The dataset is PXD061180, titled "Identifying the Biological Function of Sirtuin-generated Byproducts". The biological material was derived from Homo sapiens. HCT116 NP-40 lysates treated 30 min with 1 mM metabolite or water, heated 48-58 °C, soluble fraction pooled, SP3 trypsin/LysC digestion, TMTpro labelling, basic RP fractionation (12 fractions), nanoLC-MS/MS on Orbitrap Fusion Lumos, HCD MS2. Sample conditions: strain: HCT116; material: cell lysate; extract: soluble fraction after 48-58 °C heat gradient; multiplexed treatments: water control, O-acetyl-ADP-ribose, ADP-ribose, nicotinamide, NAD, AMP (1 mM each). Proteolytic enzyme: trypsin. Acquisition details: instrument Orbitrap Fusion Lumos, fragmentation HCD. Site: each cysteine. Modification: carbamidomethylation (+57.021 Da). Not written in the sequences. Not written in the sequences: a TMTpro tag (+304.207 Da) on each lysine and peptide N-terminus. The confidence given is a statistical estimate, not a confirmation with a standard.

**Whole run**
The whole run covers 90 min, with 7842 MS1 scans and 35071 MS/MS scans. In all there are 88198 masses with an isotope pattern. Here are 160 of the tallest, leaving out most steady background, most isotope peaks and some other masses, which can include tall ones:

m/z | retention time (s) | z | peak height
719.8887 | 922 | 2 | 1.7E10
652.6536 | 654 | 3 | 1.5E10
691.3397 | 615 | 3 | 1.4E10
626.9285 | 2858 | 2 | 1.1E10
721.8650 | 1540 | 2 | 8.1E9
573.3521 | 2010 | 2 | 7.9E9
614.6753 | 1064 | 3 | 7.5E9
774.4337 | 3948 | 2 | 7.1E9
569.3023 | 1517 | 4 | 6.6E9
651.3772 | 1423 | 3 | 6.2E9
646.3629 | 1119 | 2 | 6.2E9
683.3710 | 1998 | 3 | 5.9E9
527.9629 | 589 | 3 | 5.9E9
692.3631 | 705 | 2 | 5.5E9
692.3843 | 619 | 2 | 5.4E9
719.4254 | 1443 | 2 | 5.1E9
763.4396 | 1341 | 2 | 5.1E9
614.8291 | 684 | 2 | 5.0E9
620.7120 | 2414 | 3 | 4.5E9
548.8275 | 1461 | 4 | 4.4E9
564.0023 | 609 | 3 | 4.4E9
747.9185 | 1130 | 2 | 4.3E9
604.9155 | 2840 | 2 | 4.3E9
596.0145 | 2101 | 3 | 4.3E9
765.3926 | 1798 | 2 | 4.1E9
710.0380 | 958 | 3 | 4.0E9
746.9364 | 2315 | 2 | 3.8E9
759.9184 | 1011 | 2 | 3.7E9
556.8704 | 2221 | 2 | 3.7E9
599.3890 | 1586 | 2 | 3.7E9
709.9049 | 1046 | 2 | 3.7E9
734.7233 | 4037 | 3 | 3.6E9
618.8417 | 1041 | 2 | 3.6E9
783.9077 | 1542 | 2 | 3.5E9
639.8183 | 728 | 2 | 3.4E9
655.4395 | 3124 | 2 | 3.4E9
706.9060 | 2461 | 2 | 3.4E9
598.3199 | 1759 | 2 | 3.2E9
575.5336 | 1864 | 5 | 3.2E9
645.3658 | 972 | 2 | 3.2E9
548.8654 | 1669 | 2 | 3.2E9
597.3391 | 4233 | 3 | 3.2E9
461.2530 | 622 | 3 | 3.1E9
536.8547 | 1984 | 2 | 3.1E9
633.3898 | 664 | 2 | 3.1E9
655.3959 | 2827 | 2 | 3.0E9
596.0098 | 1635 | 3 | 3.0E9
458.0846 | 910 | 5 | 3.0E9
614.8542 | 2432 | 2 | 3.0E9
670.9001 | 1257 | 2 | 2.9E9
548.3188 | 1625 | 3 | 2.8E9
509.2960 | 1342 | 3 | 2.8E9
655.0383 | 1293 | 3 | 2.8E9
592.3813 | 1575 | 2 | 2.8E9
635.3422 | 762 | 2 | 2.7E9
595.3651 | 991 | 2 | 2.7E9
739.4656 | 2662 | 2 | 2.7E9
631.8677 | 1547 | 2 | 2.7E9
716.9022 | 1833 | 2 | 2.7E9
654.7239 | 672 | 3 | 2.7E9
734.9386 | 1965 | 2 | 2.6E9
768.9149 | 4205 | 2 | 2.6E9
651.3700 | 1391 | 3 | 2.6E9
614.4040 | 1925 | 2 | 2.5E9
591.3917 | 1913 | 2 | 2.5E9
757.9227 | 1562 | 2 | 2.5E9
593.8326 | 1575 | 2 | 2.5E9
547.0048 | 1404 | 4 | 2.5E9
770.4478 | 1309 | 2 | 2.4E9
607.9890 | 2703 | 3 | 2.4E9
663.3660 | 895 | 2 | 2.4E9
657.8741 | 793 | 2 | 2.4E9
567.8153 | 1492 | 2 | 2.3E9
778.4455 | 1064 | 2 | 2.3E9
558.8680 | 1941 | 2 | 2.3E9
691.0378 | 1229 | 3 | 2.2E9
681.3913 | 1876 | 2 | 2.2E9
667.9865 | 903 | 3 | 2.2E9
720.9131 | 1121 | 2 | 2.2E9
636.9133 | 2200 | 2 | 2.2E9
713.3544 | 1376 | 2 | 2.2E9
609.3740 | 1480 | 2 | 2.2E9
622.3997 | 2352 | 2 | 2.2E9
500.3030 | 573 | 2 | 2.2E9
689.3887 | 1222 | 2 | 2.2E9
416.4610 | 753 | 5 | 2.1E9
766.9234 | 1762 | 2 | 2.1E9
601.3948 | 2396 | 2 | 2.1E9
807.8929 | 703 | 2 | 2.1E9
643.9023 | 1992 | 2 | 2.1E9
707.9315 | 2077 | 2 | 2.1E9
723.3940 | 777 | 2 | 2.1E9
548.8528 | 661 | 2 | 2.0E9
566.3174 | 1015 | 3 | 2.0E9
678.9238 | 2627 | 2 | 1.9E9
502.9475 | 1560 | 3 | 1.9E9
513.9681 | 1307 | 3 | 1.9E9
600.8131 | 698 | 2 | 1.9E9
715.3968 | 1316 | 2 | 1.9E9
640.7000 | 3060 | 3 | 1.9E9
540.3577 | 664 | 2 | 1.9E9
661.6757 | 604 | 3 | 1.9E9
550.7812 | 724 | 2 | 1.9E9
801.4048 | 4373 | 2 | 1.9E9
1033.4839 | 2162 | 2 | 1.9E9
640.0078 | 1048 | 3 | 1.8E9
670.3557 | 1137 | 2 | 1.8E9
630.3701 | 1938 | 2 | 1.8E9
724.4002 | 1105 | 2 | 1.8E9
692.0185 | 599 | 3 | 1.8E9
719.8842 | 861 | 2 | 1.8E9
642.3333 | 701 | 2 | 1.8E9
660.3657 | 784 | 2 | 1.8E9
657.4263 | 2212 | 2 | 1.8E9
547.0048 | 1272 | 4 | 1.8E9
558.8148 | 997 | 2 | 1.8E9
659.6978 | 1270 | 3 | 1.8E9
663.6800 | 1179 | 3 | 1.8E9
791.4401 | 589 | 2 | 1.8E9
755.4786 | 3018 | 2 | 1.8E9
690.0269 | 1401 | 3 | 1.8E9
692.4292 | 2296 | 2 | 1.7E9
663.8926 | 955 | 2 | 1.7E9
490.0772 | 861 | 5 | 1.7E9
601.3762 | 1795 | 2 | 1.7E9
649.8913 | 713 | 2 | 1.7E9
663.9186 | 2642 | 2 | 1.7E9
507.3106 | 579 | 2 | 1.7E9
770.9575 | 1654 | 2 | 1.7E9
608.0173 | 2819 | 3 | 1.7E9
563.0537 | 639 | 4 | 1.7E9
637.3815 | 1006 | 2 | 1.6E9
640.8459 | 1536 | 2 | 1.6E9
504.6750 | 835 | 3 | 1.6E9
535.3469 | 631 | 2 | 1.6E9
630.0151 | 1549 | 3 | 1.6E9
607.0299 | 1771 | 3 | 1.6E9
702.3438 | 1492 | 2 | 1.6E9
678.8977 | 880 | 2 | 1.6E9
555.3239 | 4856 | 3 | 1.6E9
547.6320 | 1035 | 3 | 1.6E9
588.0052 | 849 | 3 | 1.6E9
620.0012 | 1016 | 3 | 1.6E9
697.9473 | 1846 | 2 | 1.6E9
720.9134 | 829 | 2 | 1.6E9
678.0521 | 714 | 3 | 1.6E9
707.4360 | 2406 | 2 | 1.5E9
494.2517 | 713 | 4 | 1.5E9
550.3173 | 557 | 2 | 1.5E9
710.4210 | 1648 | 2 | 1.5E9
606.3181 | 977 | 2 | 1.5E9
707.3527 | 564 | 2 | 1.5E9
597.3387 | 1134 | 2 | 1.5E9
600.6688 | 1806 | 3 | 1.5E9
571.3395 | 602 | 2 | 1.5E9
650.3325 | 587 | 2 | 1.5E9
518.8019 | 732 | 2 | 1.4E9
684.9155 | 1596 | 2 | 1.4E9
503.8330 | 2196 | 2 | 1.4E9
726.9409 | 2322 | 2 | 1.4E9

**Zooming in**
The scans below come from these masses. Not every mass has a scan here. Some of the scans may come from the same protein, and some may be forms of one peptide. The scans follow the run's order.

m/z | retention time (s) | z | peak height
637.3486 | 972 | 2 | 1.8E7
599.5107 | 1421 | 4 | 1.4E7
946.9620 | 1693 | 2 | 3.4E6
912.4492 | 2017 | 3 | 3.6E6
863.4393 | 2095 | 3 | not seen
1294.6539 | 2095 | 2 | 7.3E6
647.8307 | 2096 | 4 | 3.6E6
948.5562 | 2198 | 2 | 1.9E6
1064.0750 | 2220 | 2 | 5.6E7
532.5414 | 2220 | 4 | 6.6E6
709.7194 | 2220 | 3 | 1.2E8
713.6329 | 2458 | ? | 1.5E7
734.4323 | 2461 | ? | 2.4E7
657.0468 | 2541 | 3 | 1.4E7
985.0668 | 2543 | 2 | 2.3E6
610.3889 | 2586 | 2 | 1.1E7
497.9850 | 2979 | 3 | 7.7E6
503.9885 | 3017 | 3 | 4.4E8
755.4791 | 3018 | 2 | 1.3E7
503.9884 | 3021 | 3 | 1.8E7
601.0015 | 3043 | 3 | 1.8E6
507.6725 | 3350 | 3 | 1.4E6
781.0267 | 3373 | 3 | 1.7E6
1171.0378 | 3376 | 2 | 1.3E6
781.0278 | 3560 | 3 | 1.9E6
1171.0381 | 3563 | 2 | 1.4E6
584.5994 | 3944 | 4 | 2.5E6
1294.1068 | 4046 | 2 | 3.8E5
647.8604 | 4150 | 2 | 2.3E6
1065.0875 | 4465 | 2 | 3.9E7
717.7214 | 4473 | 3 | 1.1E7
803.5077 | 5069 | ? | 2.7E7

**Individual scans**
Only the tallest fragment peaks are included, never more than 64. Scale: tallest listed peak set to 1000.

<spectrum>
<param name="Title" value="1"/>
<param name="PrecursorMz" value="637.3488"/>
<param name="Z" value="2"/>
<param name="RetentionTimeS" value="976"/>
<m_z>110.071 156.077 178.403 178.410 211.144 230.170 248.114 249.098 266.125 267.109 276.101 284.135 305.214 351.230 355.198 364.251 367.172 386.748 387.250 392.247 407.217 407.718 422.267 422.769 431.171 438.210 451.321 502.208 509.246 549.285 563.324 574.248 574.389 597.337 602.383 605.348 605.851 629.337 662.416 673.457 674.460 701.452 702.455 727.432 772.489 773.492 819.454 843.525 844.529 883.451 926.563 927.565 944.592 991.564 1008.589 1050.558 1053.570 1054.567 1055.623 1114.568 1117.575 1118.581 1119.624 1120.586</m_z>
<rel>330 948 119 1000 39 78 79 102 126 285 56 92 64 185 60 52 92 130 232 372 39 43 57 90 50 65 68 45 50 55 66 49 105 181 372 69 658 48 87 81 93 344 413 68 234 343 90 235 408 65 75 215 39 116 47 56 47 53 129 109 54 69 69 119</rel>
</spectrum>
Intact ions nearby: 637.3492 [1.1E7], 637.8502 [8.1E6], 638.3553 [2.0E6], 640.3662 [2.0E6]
Annotated peaks:
156.08: y1
284.14: y2
431.17: y3
502.21: y4
392.25: b1
602.38: b3
701.45: b4
772.49: b5
843.53: b6
266.13: y2-H2O
267.11: y2-NH3
367.17: y3-CH4SO
438.21: y4-CH4SO
509.25: y5-CH4SO
926.56: b7-CH4SO
364.25: a1
574.39: a3
673.46: a4
605.35: p-CH4SO^2
110.07: immonium H
305.21: intact tag
Top hit: SPLVAAM[+15.9949]QH
Estimated confidence: 99%
Not ruled out: n/a

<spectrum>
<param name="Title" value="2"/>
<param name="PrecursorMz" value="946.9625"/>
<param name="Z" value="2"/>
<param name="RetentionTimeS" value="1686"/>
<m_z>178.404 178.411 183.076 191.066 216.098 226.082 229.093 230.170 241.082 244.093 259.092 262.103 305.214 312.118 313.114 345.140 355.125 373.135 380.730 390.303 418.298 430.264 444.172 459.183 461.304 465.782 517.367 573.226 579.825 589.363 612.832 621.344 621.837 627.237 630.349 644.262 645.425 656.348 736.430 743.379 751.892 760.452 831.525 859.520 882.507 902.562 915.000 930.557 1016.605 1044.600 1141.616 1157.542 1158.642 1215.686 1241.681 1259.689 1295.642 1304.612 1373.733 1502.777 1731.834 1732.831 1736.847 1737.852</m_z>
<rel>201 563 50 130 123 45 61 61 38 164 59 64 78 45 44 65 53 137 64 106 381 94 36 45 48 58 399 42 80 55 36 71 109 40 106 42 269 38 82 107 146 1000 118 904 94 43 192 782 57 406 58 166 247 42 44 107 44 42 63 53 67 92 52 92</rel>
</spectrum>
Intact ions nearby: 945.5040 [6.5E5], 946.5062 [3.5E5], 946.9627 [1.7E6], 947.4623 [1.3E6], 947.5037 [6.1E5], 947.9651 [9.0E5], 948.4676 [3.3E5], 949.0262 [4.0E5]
Annotated peaks:
191.07: y2
262.10: y3
418.30: b1
517.37: b2
645.43: b3
760.45: b4
859.52: b5
930.56: b6
1044.60: b7
1158.64: b8
1259.69: b9
1373.73: b10
1502.78: b11
244.09: y3-H2O
373.14: y4-H2O
1141.62: b8-NH3
1241.68: b9-H2O
390.30: a1
831.53: a5
902.56: a6
1016.61: a7
216.10: int(NT)
229.09: int(NN)
241.08: int(EE-H2O)
259.09: int(EE)
345.14: int(TNE)
444.17: int(NEEA)
459.18: int(NTNE)
305.21: intact tag
Top hit: LVQDVANNTNEEAGD
Estimated confidence: 99%
Not ruled out: n/a

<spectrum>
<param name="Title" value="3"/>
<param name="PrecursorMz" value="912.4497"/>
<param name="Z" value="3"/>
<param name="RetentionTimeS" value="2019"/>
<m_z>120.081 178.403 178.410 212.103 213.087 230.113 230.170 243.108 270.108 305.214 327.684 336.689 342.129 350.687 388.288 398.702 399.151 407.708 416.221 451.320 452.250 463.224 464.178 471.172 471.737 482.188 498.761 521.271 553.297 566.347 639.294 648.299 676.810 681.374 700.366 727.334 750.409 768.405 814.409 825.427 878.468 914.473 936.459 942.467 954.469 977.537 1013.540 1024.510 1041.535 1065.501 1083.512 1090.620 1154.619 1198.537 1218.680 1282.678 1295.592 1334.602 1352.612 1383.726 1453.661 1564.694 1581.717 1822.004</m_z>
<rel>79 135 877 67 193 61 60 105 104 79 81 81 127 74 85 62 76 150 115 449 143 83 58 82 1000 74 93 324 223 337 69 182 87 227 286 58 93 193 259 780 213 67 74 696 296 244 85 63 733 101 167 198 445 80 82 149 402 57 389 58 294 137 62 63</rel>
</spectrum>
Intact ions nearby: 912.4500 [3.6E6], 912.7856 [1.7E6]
Annotated peaks:
451.32: y1
566.35: y2
681.37: y3
768.41: y4
825.43: y5
954.47: y6
1083.51: y7
1198.54: y8
1295.59: y9
648.30: y9^2
1352.61: y10
676.81: y10^2
1453.66: y11
727.33: y11^2
1581.72: y12
452.25: b1
553.30: b2
700.37: b3
814.41: b4
942.47: b5
1041.54: b6
1154.62: b7
1282.68: b8
1383.73: b9
936.46: y6-H2O
1065.50: y7-H2O
639.29: y9-H2O^2
1334.60: y10-H2O
1564.69: y12-NH3
750.41: b4-CH4SO
878.47: b5-CH4SO
977.54: b6-CH4SO
1024.51: b6-NH3
1090.62: b7-CH4SO
1218.68: b8-CH4SO
914.47: a5
1013.54: a6
212.10: int(QT-H2O)
213.09: int(PD)
230.11: int(QT)
243.11: int(NQ)
270.11: int(GPD)
342.13: int(PDE)
399.15: int(GPDE)
471.17: int(PDEE)
120.08: immonium F
305.21: intact tag
Top hit: M[+15.9949]TFNQVIQTGPDEEGSDDK
Estimated confidence: 99%
Not ruled out: n/a

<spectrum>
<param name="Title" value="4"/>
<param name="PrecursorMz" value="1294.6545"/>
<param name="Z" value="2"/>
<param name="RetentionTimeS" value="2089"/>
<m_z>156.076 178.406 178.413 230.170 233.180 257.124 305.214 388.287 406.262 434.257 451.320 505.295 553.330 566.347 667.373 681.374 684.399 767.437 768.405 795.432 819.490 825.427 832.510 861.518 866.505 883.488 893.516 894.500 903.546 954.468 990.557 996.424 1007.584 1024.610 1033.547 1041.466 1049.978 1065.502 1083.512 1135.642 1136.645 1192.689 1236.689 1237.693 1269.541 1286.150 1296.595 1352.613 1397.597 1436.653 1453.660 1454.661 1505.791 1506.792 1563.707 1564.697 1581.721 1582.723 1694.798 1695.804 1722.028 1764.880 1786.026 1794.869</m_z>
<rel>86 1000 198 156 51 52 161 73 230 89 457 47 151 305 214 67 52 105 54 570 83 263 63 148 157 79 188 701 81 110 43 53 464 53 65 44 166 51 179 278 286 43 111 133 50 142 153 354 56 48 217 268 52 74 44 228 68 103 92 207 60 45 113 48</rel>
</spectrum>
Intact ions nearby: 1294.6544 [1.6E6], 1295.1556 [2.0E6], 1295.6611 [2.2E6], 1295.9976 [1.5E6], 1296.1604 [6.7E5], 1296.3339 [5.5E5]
Compared with scan 3, the neutral mass is about 147.03 Da lighter. Shared peaks include scan 3's y3, y4, y5, y6, y7, y10, y11 and y12. Shifted by that mass: that scan's b2 to 406.26 (b1 here), b3 to 553.33 (b2 here), b4 to 667.37 (b3 here), b5 to 795.43 (b4 here), b6 to 894.50 (b5 here).
Annotated peaks:
451.32: y1
566.35: y2
681.37: y3
768.41: y4
825.43: y5
954.47: y6
1083.51: y7
1352.61: y10
1453.66: y11
1581.72: y12
1694.80: y13
406.26: b1
553.33: b2
667.37: b3
795.43: b4
894.50: b5
1007.58: b6
1135.64: b7
1236.69: b8
1505.79: b11
1065.50: y7-H2O
1563.71: y12-H2O
1564.70: y12-NH3
990.56: b6-NH3
767.44: a4
866.51: a5
305.21: intact tag
1136.65: b7 isotope
1237.69: b8 isotope
1454.66: y11 isotope
1506.79: b11 isotope
1582.72: y12 isotope
Top hit: TFNQVIQTGPDEEGSDDK
Estimated confidence: 99%
Not ruled out: n/a

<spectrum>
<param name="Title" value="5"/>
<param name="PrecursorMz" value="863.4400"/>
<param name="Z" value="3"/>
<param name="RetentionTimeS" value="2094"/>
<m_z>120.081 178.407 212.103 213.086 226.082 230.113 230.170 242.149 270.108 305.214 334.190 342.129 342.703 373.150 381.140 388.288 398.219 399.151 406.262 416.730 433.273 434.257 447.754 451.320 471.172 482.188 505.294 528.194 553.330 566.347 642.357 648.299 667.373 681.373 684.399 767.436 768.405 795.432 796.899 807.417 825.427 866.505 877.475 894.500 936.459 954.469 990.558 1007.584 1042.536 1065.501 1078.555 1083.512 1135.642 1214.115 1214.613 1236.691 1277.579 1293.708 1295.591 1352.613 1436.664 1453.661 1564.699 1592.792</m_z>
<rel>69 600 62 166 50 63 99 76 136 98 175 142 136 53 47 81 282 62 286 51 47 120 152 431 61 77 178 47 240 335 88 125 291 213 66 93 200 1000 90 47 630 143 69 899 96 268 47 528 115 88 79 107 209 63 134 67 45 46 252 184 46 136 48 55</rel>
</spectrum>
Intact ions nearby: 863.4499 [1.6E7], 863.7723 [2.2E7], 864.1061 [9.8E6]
Same neutral mass as scan 4, at another charge and at about the same time. Shared peaks include scan 4's y2, y3, y4, y5, y6, y7, y10 and y11.
Annotated peaks:
451.32: y1
566.35: y2
681.37: y3
768.41: y4
825.43: y5
954.47: y6
1083.51: y7
1295.59: y9
648.30: y9^2
1352.61: y10
1453.66: y11
406.26: b1
553.33: b2
667.37: b3
795.43: b4
894.50: b5
1007.58: b6
1135.64: b7
1236.69: b8
1293.71: b9
807.42: y5-H2O
936.46: y6-H2O
1065.50: y7-H2O
1277.58: y9-H2O
1564.70: y12-NH3
877.48: b5-NH3
990.56: b6-NH3
767.44: a4
866.51: a5
212.10: int(QT-H2O)
213.09: int(PD)
230.11: int(QT)
242.15: int(IQ)
270.11: int(GPD)
342.13: int(PDE)
399.15: int(GPDE)
471.17: int(PDEE)
528.19: int(PDEEG)
120.08: immonium F
305.21: intact tag
Top hit: TFNQVIQTGPDEEGSDDK
Estimated confidence: 99%
Not ruled out: n/a

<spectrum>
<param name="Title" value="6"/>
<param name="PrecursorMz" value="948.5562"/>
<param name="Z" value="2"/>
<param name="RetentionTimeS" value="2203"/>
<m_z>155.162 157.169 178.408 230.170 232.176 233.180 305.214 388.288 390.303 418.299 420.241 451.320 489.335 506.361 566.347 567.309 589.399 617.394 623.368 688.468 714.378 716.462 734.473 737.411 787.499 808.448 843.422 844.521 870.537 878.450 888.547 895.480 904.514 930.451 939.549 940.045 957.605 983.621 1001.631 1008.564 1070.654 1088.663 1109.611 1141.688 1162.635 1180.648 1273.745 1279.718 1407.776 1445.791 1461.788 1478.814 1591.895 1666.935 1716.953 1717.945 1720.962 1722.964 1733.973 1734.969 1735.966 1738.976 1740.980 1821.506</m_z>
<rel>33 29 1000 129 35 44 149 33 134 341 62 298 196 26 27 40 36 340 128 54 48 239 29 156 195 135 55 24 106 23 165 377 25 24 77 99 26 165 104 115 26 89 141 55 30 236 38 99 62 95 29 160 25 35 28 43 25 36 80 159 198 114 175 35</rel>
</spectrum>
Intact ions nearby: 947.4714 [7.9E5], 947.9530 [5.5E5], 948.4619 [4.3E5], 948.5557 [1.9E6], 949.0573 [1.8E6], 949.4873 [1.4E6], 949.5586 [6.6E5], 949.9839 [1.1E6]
Annotated peaks:
451.32: y1
566.35: y2
623.37: y3
737.41: y4
808.45: y5
895.48: y6
1008.56: y7
1109.61: y8
1180.65: y9
1279.72: y10
1407.78: y11
1478.81: y12
418.30: b1
489.34: b2
617.39: b3
716.46: b4
787.50: b5
888.55: b6
1001.63: b7
1088.66: b8
1273.75: b10
1445.79: b12
878.45: y6-NH3
1162.64: y9-H2O
1461.79: y12-NH3
870.54: b6-H2O
983.62: b7-H2O
1070.65: b8-H2O
1141.69: b9-H2O
390.30: a1
589.40: a3
688.47: a4
939.55: p-H2O^2
940.05: p-NH3^2
305.21: intact tag
Top hit: IAQVATISANGDK
Estimated confidence: 99%
Not ruled out: n/a

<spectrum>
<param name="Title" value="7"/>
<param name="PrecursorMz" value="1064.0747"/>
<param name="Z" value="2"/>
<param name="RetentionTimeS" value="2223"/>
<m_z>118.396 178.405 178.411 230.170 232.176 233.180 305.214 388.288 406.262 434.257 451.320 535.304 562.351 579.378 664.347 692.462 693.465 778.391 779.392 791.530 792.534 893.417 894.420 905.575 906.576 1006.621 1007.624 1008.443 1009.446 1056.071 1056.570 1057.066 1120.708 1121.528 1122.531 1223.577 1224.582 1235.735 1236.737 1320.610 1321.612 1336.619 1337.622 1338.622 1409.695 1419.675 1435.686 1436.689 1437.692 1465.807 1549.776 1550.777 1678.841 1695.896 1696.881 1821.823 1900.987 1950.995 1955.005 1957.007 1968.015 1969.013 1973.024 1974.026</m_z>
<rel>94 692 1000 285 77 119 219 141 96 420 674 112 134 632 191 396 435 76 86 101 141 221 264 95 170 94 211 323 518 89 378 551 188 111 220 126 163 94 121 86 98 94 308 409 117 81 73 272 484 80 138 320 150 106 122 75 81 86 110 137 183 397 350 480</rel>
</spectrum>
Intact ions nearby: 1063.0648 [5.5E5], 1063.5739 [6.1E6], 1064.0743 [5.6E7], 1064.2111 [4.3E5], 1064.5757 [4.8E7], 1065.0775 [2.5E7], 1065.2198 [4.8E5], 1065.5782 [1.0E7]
Annotated peaks:
451.32: y1
579.38: y2
692.46: y3
791.53: y4
905.58: y5
1006.62: y6
434.26: b1
535.30: b2
664.35: b3
778.39: b4
893.42: b5
1008.44: b6
1121.53: b7
1336.62: b9
1435.69: b10
562.35: y2-NH3
406.26: a1
305.21: intact tag
Top hit: ETENDDLTNVIQK
Estimated confidence: 99%
Not ruled out: n/a

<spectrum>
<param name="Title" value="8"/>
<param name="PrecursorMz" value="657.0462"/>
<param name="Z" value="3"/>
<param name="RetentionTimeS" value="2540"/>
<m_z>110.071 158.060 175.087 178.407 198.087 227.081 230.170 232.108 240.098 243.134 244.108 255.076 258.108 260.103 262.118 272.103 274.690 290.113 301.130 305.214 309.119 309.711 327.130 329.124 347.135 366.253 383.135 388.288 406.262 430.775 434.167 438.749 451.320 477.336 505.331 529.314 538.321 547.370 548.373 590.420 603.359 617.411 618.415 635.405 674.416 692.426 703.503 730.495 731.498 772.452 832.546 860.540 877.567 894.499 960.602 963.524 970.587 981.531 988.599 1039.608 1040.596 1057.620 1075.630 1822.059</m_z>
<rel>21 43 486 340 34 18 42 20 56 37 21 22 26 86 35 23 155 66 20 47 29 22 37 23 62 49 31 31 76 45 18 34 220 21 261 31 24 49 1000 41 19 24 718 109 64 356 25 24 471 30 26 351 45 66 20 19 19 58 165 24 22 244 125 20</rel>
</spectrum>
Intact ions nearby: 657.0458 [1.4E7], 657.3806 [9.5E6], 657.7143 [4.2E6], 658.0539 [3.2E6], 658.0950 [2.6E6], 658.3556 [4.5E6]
Annotated peaks:
451.32: y1
548.37: y2
274.69: y2^2
635.41: y3
692.43: y4
894.50: y5
981.53: y6
406.26: b1
505.33: b2
618.42: b3
731.50: b4
860.54: b5
988.60: b6
1075.63: b7
674.42: y4-H2O
438.75: y5-H2O^2
963.52: y6-H2O
970.59: b6-H2O
1057.62: b7-H2O
477.34: a2
590.42: a3
703.50: a4
832.55: a5
960.60: a6
232.11: int(W[+15.9949]G-CO)
240.10: int(EQ-H2O)
243.13: int(IE)
258.11: int(EQ)
260.10: int(W[+15.9949]G)
262.12: int(SW[+15.9949]-CO)
272.10: int(SW[+15.9949]-H2O)
290.11: int(SW[+15.9949])
329.12: int(SW[+15.9949]G-H2O)
347.14: int(SW[+15.9949]G)
434.17: int(SW[+15.9949]GS)
305.21: intact tag
Top hit: TVIIEQSW[+15.9949]GSPK
Estimated confidence: 90%
Not ruled out: n/a

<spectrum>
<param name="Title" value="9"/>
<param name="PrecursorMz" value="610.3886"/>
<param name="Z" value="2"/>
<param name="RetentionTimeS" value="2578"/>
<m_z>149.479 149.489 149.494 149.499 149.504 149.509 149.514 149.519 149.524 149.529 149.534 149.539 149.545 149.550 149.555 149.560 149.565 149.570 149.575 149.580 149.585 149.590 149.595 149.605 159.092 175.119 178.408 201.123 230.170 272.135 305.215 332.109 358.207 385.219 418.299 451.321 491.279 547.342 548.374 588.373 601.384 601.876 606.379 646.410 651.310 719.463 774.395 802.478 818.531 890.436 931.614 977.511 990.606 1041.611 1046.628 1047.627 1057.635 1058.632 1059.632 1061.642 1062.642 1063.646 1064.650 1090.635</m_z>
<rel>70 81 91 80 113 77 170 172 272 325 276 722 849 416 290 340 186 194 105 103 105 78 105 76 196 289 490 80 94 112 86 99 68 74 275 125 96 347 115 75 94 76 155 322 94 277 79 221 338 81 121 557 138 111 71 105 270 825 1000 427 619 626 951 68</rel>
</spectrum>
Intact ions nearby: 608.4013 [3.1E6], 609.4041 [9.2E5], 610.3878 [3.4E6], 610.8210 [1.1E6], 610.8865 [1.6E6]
Annotated peaks:
175.12: y1
802.48: y7
418.30: b1
606.38: b3
719.46: b4
818.53: b5
931.61: b6
272.14: y2-NH3
385.22: y3-NH3
588.37: b3-H2O
601.38: p-H2O^2
601.88: p-NH3^2
305.22: intact tag
Top hit: LSTLVLNR
Estimated confidence: 80%
Not ruled out: n/a

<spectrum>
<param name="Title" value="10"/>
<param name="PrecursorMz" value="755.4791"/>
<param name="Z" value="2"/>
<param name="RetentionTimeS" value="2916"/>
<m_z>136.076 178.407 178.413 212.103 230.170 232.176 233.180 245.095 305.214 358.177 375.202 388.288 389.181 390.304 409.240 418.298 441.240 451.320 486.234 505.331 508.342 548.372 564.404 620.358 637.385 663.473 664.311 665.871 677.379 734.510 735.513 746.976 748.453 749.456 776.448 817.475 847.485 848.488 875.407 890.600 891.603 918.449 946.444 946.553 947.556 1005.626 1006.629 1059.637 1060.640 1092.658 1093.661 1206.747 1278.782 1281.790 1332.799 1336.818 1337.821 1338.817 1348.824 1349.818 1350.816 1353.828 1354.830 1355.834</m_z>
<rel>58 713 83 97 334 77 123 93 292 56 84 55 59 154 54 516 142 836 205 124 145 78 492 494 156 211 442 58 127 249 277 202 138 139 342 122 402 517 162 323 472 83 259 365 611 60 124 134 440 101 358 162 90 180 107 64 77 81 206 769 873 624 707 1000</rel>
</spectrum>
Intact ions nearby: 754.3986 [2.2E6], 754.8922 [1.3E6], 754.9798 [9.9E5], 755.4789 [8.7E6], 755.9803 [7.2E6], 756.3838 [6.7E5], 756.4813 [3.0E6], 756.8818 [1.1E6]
Annotated peaks:
451.32: y1
564.40: y2
663.47: y3
734.51: y4
890.60: y6
1005.63: y7
1092.66: y8
418.30: b1
505.33: b2
620.36: b3
677.38: b4
776.45: b5
847.49: b6
946.55: b7
1059.64: b8
390.30: a1
748.45: a5
305.21: intact tag
Top hit: LSDGVAVLK
Estimated confidence: 99%
Not ruled out: n/a

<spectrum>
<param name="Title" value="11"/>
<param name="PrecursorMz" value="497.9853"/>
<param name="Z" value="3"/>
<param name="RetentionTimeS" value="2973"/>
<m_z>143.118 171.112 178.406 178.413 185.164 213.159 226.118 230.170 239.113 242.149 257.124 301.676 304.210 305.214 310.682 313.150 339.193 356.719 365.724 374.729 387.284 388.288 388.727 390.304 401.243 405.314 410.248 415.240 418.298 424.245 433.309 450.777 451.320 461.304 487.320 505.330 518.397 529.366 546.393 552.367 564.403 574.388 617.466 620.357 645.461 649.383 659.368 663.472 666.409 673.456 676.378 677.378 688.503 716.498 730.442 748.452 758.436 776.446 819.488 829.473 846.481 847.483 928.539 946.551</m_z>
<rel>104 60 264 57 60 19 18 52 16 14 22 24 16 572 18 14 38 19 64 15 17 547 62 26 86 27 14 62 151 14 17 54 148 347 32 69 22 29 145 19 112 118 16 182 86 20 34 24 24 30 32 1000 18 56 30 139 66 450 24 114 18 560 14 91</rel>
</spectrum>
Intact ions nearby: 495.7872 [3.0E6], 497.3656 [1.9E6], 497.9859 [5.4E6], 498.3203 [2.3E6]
Annotated peaks: no ion series assigned
Top hit: not identified

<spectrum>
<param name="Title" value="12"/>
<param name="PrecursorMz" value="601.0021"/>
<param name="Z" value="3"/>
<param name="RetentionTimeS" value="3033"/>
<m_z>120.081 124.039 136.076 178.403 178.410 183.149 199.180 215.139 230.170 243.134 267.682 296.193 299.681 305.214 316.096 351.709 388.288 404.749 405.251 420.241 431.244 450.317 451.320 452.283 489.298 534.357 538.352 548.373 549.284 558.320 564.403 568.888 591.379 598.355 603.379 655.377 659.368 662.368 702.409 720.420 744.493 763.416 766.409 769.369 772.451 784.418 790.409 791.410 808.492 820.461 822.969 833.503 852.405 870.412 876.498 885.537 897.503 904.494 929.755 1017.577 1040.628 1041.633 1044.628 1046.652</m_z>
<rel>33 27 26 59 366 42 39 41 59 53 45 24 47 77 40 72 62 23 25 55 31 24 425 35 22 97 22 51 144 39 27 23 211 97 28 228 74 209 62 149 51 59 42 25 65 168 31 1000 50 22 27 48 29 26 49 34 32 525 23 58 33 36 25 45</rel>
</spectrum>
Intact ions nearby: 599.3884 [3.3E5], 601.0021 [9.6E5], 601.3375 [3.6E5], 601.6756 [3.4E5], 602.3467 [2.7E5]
Annotated peaks:
451.32: y1
598.36: y2
299.68: y2^2
655.38: y3
784.42: y4
897.50: y5
420.24: b1
549.28: b2
662.37: b3
791.41: b4
904.49: b5
1017.58: b6
534.36: y2-CH4SO
267.68: y2-CH4SO^2
591.38: y3-CH4SO
720.42: y4-CH4SO
766.41: y4-H2O
833.50: y5-CH4SO
763.42: a4
876.50: a5
215.14: int(EL-CO)
243.13: int(EL)
305.21: intact tag
Top hit: DELEIIEGM[+15.9949]K
Estimated confidence: 99%
Not ruled out: n/a

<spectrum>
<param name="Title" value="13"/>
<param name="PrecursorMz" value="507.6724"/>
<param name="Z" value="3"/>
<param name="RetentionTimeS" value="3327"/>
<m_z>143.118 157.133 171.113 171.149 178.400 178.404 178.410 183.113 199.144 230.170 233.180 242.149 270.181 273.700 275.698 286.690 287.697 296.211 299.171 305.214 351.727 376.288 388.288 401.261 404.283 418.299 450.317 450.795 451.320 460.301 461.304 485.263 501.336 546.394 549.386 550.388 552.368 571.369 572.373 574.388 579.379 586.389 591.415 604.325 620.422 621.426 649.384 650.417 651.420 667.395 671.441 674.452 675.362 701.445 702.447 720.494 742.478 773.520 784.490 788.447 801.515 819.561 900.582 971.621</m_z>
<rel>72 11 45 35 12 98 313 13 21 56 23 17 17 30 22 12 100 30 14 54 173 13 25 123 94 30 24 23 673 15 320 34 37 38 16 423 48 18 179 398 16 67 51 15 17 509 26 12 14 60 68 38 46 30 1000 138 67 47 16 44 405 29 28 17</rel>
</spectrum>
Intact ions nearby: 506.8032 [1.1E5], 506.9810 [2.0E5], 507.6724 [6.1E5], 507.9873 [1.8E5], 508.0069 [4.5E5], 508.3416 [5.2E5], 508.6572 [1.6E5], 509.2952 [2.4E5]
Annotated peaks:
451.32: y1
550.39: y2
275.70: y2^2
621.43: y3
720.49: y4
819.56: y5
404.28: b1
461.30: b2
574.39: b3
702.45: b4
801.52: b5
900.58: b6
971.62: b7
784.49: b5-NH3
376.29: a1
546.39: a3
674.45: a4
773.52: a5
143.12: int(GL-CO)
171.11: int(GL)
171.15: int(VV-CO)
199.14: int(VV)
242.15: int(LQ)
270.18: int(VVA)
299.17: int(GLQ)
305.21: intact tag
Top hit: VGLQVVAVK
Estimated confidence: 99%
Not ruled out: n/a

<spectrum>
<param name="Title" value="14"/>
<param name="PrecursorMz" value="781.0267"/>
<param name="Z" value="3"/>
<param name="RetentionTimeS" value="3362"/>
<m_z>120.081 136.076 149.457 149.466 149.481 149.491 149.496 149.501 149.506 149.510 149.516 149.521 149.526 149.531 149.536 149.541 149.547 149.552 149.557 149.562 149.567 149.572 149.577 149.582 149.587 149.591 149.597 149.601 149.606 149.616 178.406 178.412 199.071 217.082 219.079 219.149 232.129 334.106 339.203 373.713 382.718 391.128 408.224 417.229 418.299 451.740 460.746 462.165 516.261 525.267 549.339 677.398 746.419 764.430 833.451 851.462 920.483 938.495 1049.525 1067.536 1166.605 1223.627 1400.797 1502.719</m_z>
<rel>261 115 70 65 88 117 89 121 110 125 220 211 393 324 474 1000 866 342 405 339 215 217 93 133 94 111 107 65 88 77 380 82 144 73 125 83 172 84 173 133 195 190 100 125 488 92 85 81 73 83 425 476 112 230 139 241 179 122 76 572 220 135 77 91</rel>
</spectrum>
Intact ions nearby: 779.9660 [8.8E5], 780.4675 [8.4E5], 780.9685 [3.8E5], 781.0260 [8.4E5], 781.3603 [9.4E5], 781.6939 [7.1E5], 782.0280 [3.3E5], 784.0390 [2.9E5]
Annotated peaks:
232.13: y2
418.30: b1
549.34: b2
677.40: b3
764.43: b4
851.46: b5
938.50: b6
1067.54: b7
1166.61: b8
1223.63: b9
746.42: b4-H2O
833.45: b5-H2O
920.48: b6-H2O
1049.53: b7-H2O
334.11: int(DAM[+15.9949])
391.13: int(M[+15.9949]AGD)
120.08: immonium F
136.08: immonium Y
Top hit: IMQSSSEVGYDAM[+15.9949]AGDFVN
Estimated confidence: 99%
Not ruled out: n/a

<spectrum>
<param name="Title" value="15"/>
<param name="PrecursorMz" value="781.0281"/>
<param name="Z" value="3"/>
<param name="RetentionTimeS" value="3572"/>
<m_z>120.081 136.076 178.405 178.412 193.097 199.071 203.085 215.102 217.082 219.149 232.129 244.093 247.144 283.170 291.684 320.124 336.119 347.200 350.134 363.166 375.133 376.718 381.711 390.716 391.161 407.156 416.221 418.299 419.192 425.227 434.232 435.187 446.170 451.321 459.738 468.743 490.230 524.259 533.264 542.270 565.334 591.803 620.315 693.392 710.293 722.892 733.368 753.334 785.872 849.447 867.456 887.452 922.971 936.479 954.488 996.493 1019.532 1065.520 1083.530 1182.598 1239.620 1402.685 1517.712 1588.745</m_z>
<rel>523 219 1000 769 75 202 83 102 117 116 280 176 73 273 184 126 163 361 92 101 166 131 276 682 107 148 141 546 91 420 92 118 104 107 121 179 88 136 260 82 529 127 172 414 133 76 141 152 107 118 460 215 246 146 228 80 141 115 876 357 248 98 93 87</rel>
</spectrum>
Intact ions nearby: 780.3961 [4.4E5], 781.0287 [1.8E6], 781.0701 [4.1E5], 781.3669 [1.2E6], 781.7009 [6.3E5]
Annotated peaks:
232.13: y2
418.30: b1
565.33: b2
693.39: b3
867.46: b5
954.49: b6
1083.53: b7
1182.60: b8
1239.62: b9
1402.69: b10
1517.71: b11
1588.75: b12
215.10: y2-NH3
849.45: b5-H2O
936.48: b6-H2O
1019.53: b7-CH4SO
1065.52: b7-H2O
244.09: int(AGD)
320.12: int(GDF)
336.12: int(GYD)
350.13: int(YDA)
375.13: int(MAGD)
391.16: int(AGDF)
407.16: int(GYDA)
419.19: int(GDFV)
435.19: int(VGYD)
120.08: immonium F
136.08: immonium Y
Top hit: IM[+15.9949]QSSSEVGYDAMAGDFVN
Estimated confidence: 99%
Not ruled out: n/a

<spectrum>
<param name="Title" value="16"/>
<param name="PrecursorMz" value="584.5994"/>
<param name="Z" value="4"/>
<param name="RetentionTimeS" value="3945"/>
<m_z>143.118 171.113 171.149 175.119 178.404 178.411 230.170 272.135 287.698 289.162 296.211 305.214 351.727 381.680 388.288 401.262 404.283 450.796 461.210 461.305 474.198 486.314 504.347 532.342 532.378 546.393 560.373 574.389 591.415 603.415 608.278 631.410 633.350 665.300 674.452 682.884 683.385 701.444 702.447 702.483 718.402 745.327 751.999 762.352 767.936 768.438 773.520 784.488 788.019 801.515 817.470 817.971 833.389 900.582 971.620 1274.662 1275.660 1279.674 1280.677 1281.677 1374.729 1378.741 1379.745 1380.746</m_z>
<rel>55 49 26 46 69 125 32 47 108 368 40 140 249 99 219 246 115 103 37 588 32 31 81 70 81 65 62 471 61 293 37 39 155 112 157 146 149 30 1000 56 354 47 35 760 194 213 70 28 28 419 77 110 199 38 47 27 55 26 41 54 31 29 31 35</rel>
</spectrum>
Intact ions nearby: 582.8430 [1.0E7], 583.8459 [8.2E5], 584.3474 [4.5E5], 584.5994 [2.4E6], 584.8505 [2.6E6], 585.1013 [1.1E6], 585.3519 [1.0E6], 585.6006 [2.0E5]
Relative to scan 13, this peptide measures about 814.37 Da heavier. Shared peaks include that scan's b1, b2, b3, b4, b5, b6 and b7. Shifted by that mass, divided by the ion's charge: that scan's y2^2 to 682.88 (y10^2 here).
Annotated peaks:
175.12: y1
289.16: y2
461.21: y4
608.28: y5
665.30: y6
762.35: y7
381.68: y7^2
833.39: y8
633.35: y9^2
682.88: y10^2
718.40: y11^2
767.94: y12^2
817.47: y13^2
404.28: b1
461.31: b2
574.39: b3
702.45: b4
801.52: b5
900.58: b6
971.62: b7
752.00: b9^2
272.14: y2-NH3
745.33: y7-NH3
784.49: b5-NH3
546.39: a3
674.45: a4
773.52: a5
143.12: int(GL-CO)
171.11: int(GL)
474.20: int(PGFGD)
504.35: int(KA)
532.38: int(VK)
603.42: int(AVK)
702.48: int(VAVK)
305.21: intact tag
683.39: y10^2 isotope
768.44: y12^2 isotope
817.97: y13^2 isotope
Top hit: VGLQVVAVKAPGFGDNR
Estimated confidence: 99%
Not ruled out: n/a

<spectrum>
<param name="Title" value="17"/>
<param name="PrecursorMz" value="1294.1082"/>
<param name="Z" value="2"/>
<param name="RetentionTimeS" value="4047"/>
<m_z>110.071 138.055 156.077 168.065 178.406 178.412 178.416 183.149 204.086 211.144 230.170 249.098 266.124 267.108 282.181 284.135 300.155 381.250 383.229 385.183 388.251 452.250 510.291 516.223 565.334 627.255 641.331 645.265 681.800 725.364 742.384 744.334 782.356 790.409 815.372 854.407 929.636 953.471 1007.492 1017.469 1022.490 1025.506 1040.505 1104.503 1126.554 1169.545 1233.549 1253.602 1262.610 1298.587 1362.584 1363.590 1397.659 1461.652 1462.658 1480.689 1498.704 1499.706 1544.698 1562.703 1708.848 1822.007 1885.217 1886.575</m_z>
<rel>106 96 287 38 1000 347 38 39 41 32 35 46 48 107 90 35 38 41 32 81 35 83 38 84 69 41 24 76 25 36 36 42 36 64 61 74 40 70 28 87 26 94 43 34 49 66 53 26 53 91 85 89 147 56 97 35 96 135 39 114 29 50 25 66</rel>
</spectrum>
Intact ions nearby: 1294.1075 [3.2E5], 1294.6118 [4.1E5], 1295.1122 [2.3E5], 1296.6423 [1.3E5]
Annotated peaks:
156.08: y1
284.14: y2
385.18: y3
516.22: y4
645.27: y5
744.33: y6
815.37: y7
1025.51: y9
1126.55: y10
452.25: b1
565.33: b2
725.36: b3
854.41: b4
1017.47: b5
1104.50: b6
1233.55: b7
1362.58: b8
1461.65: b9
1562.70: b10
266.12: y2-H2O
267.11: y2-NH3
627.26: y5-H2O
1007.49: y9-H2O
790.41: b4-CH4SO
953.47: b5-CH4SO
1040.51: b6-CH4SO
1169.55: b7-CH4SO
1298.59: b8-CH4SO
1397.66: b9-CH4SO
1498.70: b10-CH4SO
1544.70: b10-H2O
1708.85: b12-CH4SO
282.18: int(PIA)
300.16: int(AVE)
381.25: int(PIAV)
383.23: int(TPIA)
510.29: int(PIAVE)
641.33: int(PIAVEM)
110.07: immonium H
1363.59: b8 isotope
1462.66: b9 isotope
1499.71: b10-CH4SO isotope
Top hit: M[+15.9949]ICEYSEEVTPIAVEMTQH
Estimated confidence: 99%
Not ruled out: n/a

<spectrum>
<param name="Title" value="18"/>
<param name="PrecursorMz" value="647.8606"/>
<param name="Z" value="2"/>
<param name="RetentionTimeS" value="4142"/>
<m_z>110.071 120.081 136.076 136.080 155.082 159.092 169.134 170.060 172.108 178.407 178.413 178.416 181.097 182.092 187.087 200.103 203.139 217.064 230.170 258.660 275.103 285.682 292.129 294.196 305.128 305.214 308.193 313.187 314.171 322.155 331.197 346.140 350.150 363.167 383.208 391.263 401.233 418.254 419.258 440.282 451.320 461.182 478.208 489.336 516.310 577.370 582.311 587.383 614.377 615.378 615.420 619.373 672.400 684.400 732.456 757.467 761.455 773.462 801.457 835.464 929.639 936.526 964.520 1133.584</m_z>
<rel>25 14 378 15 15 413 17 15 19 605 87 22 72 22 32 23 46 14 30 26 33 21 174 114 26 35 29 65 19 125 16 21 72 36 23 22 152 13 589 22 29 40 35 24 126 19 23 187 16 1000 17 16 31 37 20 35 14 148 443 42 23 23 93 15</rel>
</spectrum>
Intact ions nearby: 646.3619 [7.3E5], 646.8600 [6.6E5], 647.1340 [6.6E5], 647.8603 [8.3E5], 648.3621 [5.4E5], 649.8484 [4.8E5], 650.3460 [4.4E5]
Annotated peaks:
203.14: y2
331.20: y3
419.26: b1
516.31: b2
615.38: b3
801.46: b4
964.52: b5
313.19: y3-H2O
314.17: y3-NH3
391.26: a1
587.38: a3
773.46: a4
936.53: a5
172.11: int(QA-CO)
200.10: int(QA)
292.13: int(YQ)
322.16: int(WY-CO)
350.15: int(WY)
363.17: int(YQA)
383.21: int(PVW)
478.21: int(WYQ)
136.08: immonium Y
159.09: immonium W
305.21: intact tag
Top hit: NPVWYQAL
Estimated confidence: 99%
Not ruled out: n/a

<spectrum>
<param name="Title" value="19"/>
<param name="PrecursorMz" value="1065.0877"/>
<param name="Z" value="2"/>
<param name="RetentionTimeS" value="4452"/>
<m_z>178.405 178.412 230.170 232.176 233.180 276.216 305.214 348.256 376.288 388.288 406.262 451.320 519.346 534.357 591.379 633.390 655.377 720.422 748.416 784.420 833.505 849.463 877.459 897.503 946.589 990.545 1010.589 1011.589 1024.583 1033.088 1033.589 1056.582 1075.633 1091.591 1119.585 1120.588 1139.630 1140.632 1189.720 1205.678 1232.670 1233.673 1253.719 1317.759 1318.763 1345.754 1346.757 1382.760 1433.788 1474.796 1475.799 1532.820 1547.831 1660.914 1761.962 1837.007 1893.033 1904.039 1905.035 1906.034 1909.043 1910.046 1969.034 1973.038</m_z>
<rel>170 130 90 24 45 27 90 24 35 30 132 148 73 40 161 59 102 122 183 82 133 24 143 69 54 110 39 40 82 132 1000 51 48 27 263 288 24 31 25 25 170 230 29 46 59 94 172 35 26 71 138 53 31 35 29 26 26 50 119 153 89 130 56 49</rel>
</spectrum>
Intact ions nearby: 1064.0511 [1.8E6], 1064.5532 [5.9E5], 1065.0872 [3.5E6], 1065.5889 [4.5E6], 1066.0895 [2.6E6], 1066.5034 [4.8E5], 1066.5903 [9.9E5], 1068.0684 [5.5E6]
Compared with scan 12, this peptide measures about 328.18 Da heavier. Recurring here: that scan's y1, y3, y4 and y5. Shifted by that mass: that scan's b1 to 748.42 (b4 here), b2 to 877.46 (b5 here), b3 to 990.55 (b6 here), b4 to 1119.59 (b7 here), b5 to 1232.67 (b8 here).
Annotated peaks:
451.32: y1
655.38: y3
784.42: y4
897.50: y5
1010.59: y6
1139.63: y7
406.26: b1
519.35: b2
633.39: b3
748.42: b4
877.46: b5
990.55: b6
1119.59: b7
1232.67: b8
1345.75: b9
1474.80: b10
534.36: y2-CH4SO
591.38: y3-CH4SO
833.51: y5-CH4SO
946.59: y6-CH4SO
1075.63: y7-CH4SO
720.42: a4
849.46: a5
1091.59: a7
1317.76: a9
1033.09: p-CH4SO^2
1056.58: p-NH3^2
305.21: intact tag
1011.59: y6 isotope
1120.59: b7 isotope
1140.63: y7 isotope
1233.67: b8 isotope
1318.76: a9 isotope
Top hit: TLNDELEIIEGM[+15.9949]K
Estimated confidence: 99%
Not ruled out: n/a

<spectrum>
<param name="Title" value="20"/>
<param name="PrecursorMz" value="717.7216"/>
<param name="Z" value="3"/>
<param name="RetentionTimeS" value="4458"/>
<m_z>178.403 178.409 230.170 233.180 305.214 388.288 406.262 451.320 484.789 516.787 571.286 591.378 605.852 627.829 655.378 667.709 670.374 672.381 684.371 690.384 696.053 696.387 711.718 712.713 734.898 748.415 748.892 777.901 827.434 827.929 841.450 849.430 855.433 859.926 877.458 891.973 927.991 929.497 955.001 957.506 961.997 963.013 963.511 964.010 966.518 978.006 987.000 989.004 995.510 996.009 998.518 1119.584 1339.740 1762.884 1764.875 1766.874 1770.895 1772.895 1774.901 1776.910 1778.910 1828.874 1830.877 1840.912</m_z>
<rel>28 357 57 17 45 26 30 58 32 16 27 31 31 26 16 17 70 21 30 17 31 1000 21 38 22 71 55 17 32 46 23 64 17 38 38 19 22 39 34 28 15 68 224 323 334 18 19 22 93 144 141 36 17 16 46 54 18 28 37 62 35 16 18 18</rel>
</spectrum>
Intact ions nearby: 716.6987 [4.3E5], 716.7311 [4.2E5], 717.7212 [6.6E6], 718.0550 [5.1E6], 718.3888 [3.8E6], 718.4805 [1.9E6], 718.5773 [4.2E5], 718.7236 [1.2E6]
Annotated peaks: no ion series assigned
Top hit: unidentified

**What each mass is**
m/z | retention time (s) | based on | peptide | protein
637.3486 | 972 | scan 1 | SPLVAAM[+15.9949]QH | IPO7
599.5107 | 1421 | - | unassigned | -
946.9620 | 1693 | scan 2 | LVQDVANNTNEEAGD | HSPD1
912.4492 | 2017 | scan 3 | M[+15.9949]TFNQVIQTGPDEEGSDDK | IPO7
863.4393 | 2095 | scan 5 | TFNQVIQTGPDEEGSDDK | IPO7
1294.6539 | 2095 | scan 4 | TFNQVIQTGPDEEGSDDK | IPO7
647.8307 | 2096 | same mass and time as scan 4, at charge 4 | TFNQVIQTGPDEEGSDDK | IPO7
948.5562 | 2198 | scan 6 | IAQVATISANGDK | HSPD1
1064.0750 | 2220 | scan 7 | ETENDDLTNVIQK | IPO7
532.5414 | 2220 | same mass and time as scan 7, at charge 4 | ETENDDLTNVIQK | IPO7
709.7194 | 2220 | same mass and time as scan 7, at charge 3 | ETENDDLTNVIQK | IPO7
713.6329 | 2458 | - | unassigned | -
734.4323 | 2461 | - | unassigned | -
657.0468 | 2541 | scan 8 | TVIIEQSW[+15.9949]GSPK | HSPD1
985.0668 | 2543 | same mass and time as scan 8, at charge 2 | TVIIEQSW[+15.9949]GSPK | HSPD1
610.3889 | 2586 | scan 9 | LSTLVLNR (uncertain) | HSPD1, if the peptide is right
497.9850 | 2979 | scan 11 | unassigned | -
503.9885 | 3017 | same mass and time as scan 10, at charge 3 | LSDGVAVLK | HSPD1
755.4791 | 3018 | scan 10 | LSDGVAVLK | HSPD1
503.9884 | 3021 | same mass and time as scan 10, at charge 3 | LSDGVAVLK | HSPD1
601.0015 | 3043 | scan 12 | DELEIIEGM[+15.9949]K | HSPD1
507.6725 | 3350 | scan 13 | VGLQVVAVK | HSPD1
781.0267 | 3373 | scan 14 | IMQSSSEVGYDAM[+15.9949]AGDFVN | HSPD1
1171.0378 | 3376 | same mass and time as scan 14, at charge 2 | IMQSSSEVGYDAM[+15.9949]AGDFVN | HSPD1
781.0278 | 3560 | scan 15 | IM[+15.9949]QSSSEVGYDAMAGDFVN | HSPD1
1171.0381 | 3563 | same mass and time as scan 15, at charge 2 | IM[+15.9949]QSSSEVGYDAMAGDFVN | HSPD1
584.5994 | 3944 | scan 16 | VGLQVVAVKAPGFGDNR | HSPD1
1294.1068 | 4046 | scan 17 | M[+15.9949]ICEYSEEVTPIAVEMTQH | IPO7
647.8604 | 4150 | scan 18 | NPVWYQAL | IPO7
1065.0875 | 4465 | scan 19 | TLNDELEIIEGM[+15.9949]K | HSPD1
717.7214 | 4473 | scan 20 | unassigned | -
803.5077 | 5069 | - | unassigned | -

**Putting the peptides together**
- Scans 1, 3, 4, 5, 7, 17 and 18: 6 peptides of Importin-7 (IPO7, O95373). These scans cover residues 168-176, 552-583, 586-604 and 973-980 of its 1038 residues.
- Scans 2, 6, 8, 10, 12, 13, 14, 15, 16 and 19: 9 peptides of 60 kDa heat shock protein, mitochondrial (HSPD1, P10809). These scans cover residues 61-72, 97-111, 168-180, 206-218, 293-309, 397-405 and 494-512 of its 573 residues. Scan 9 may belong here too.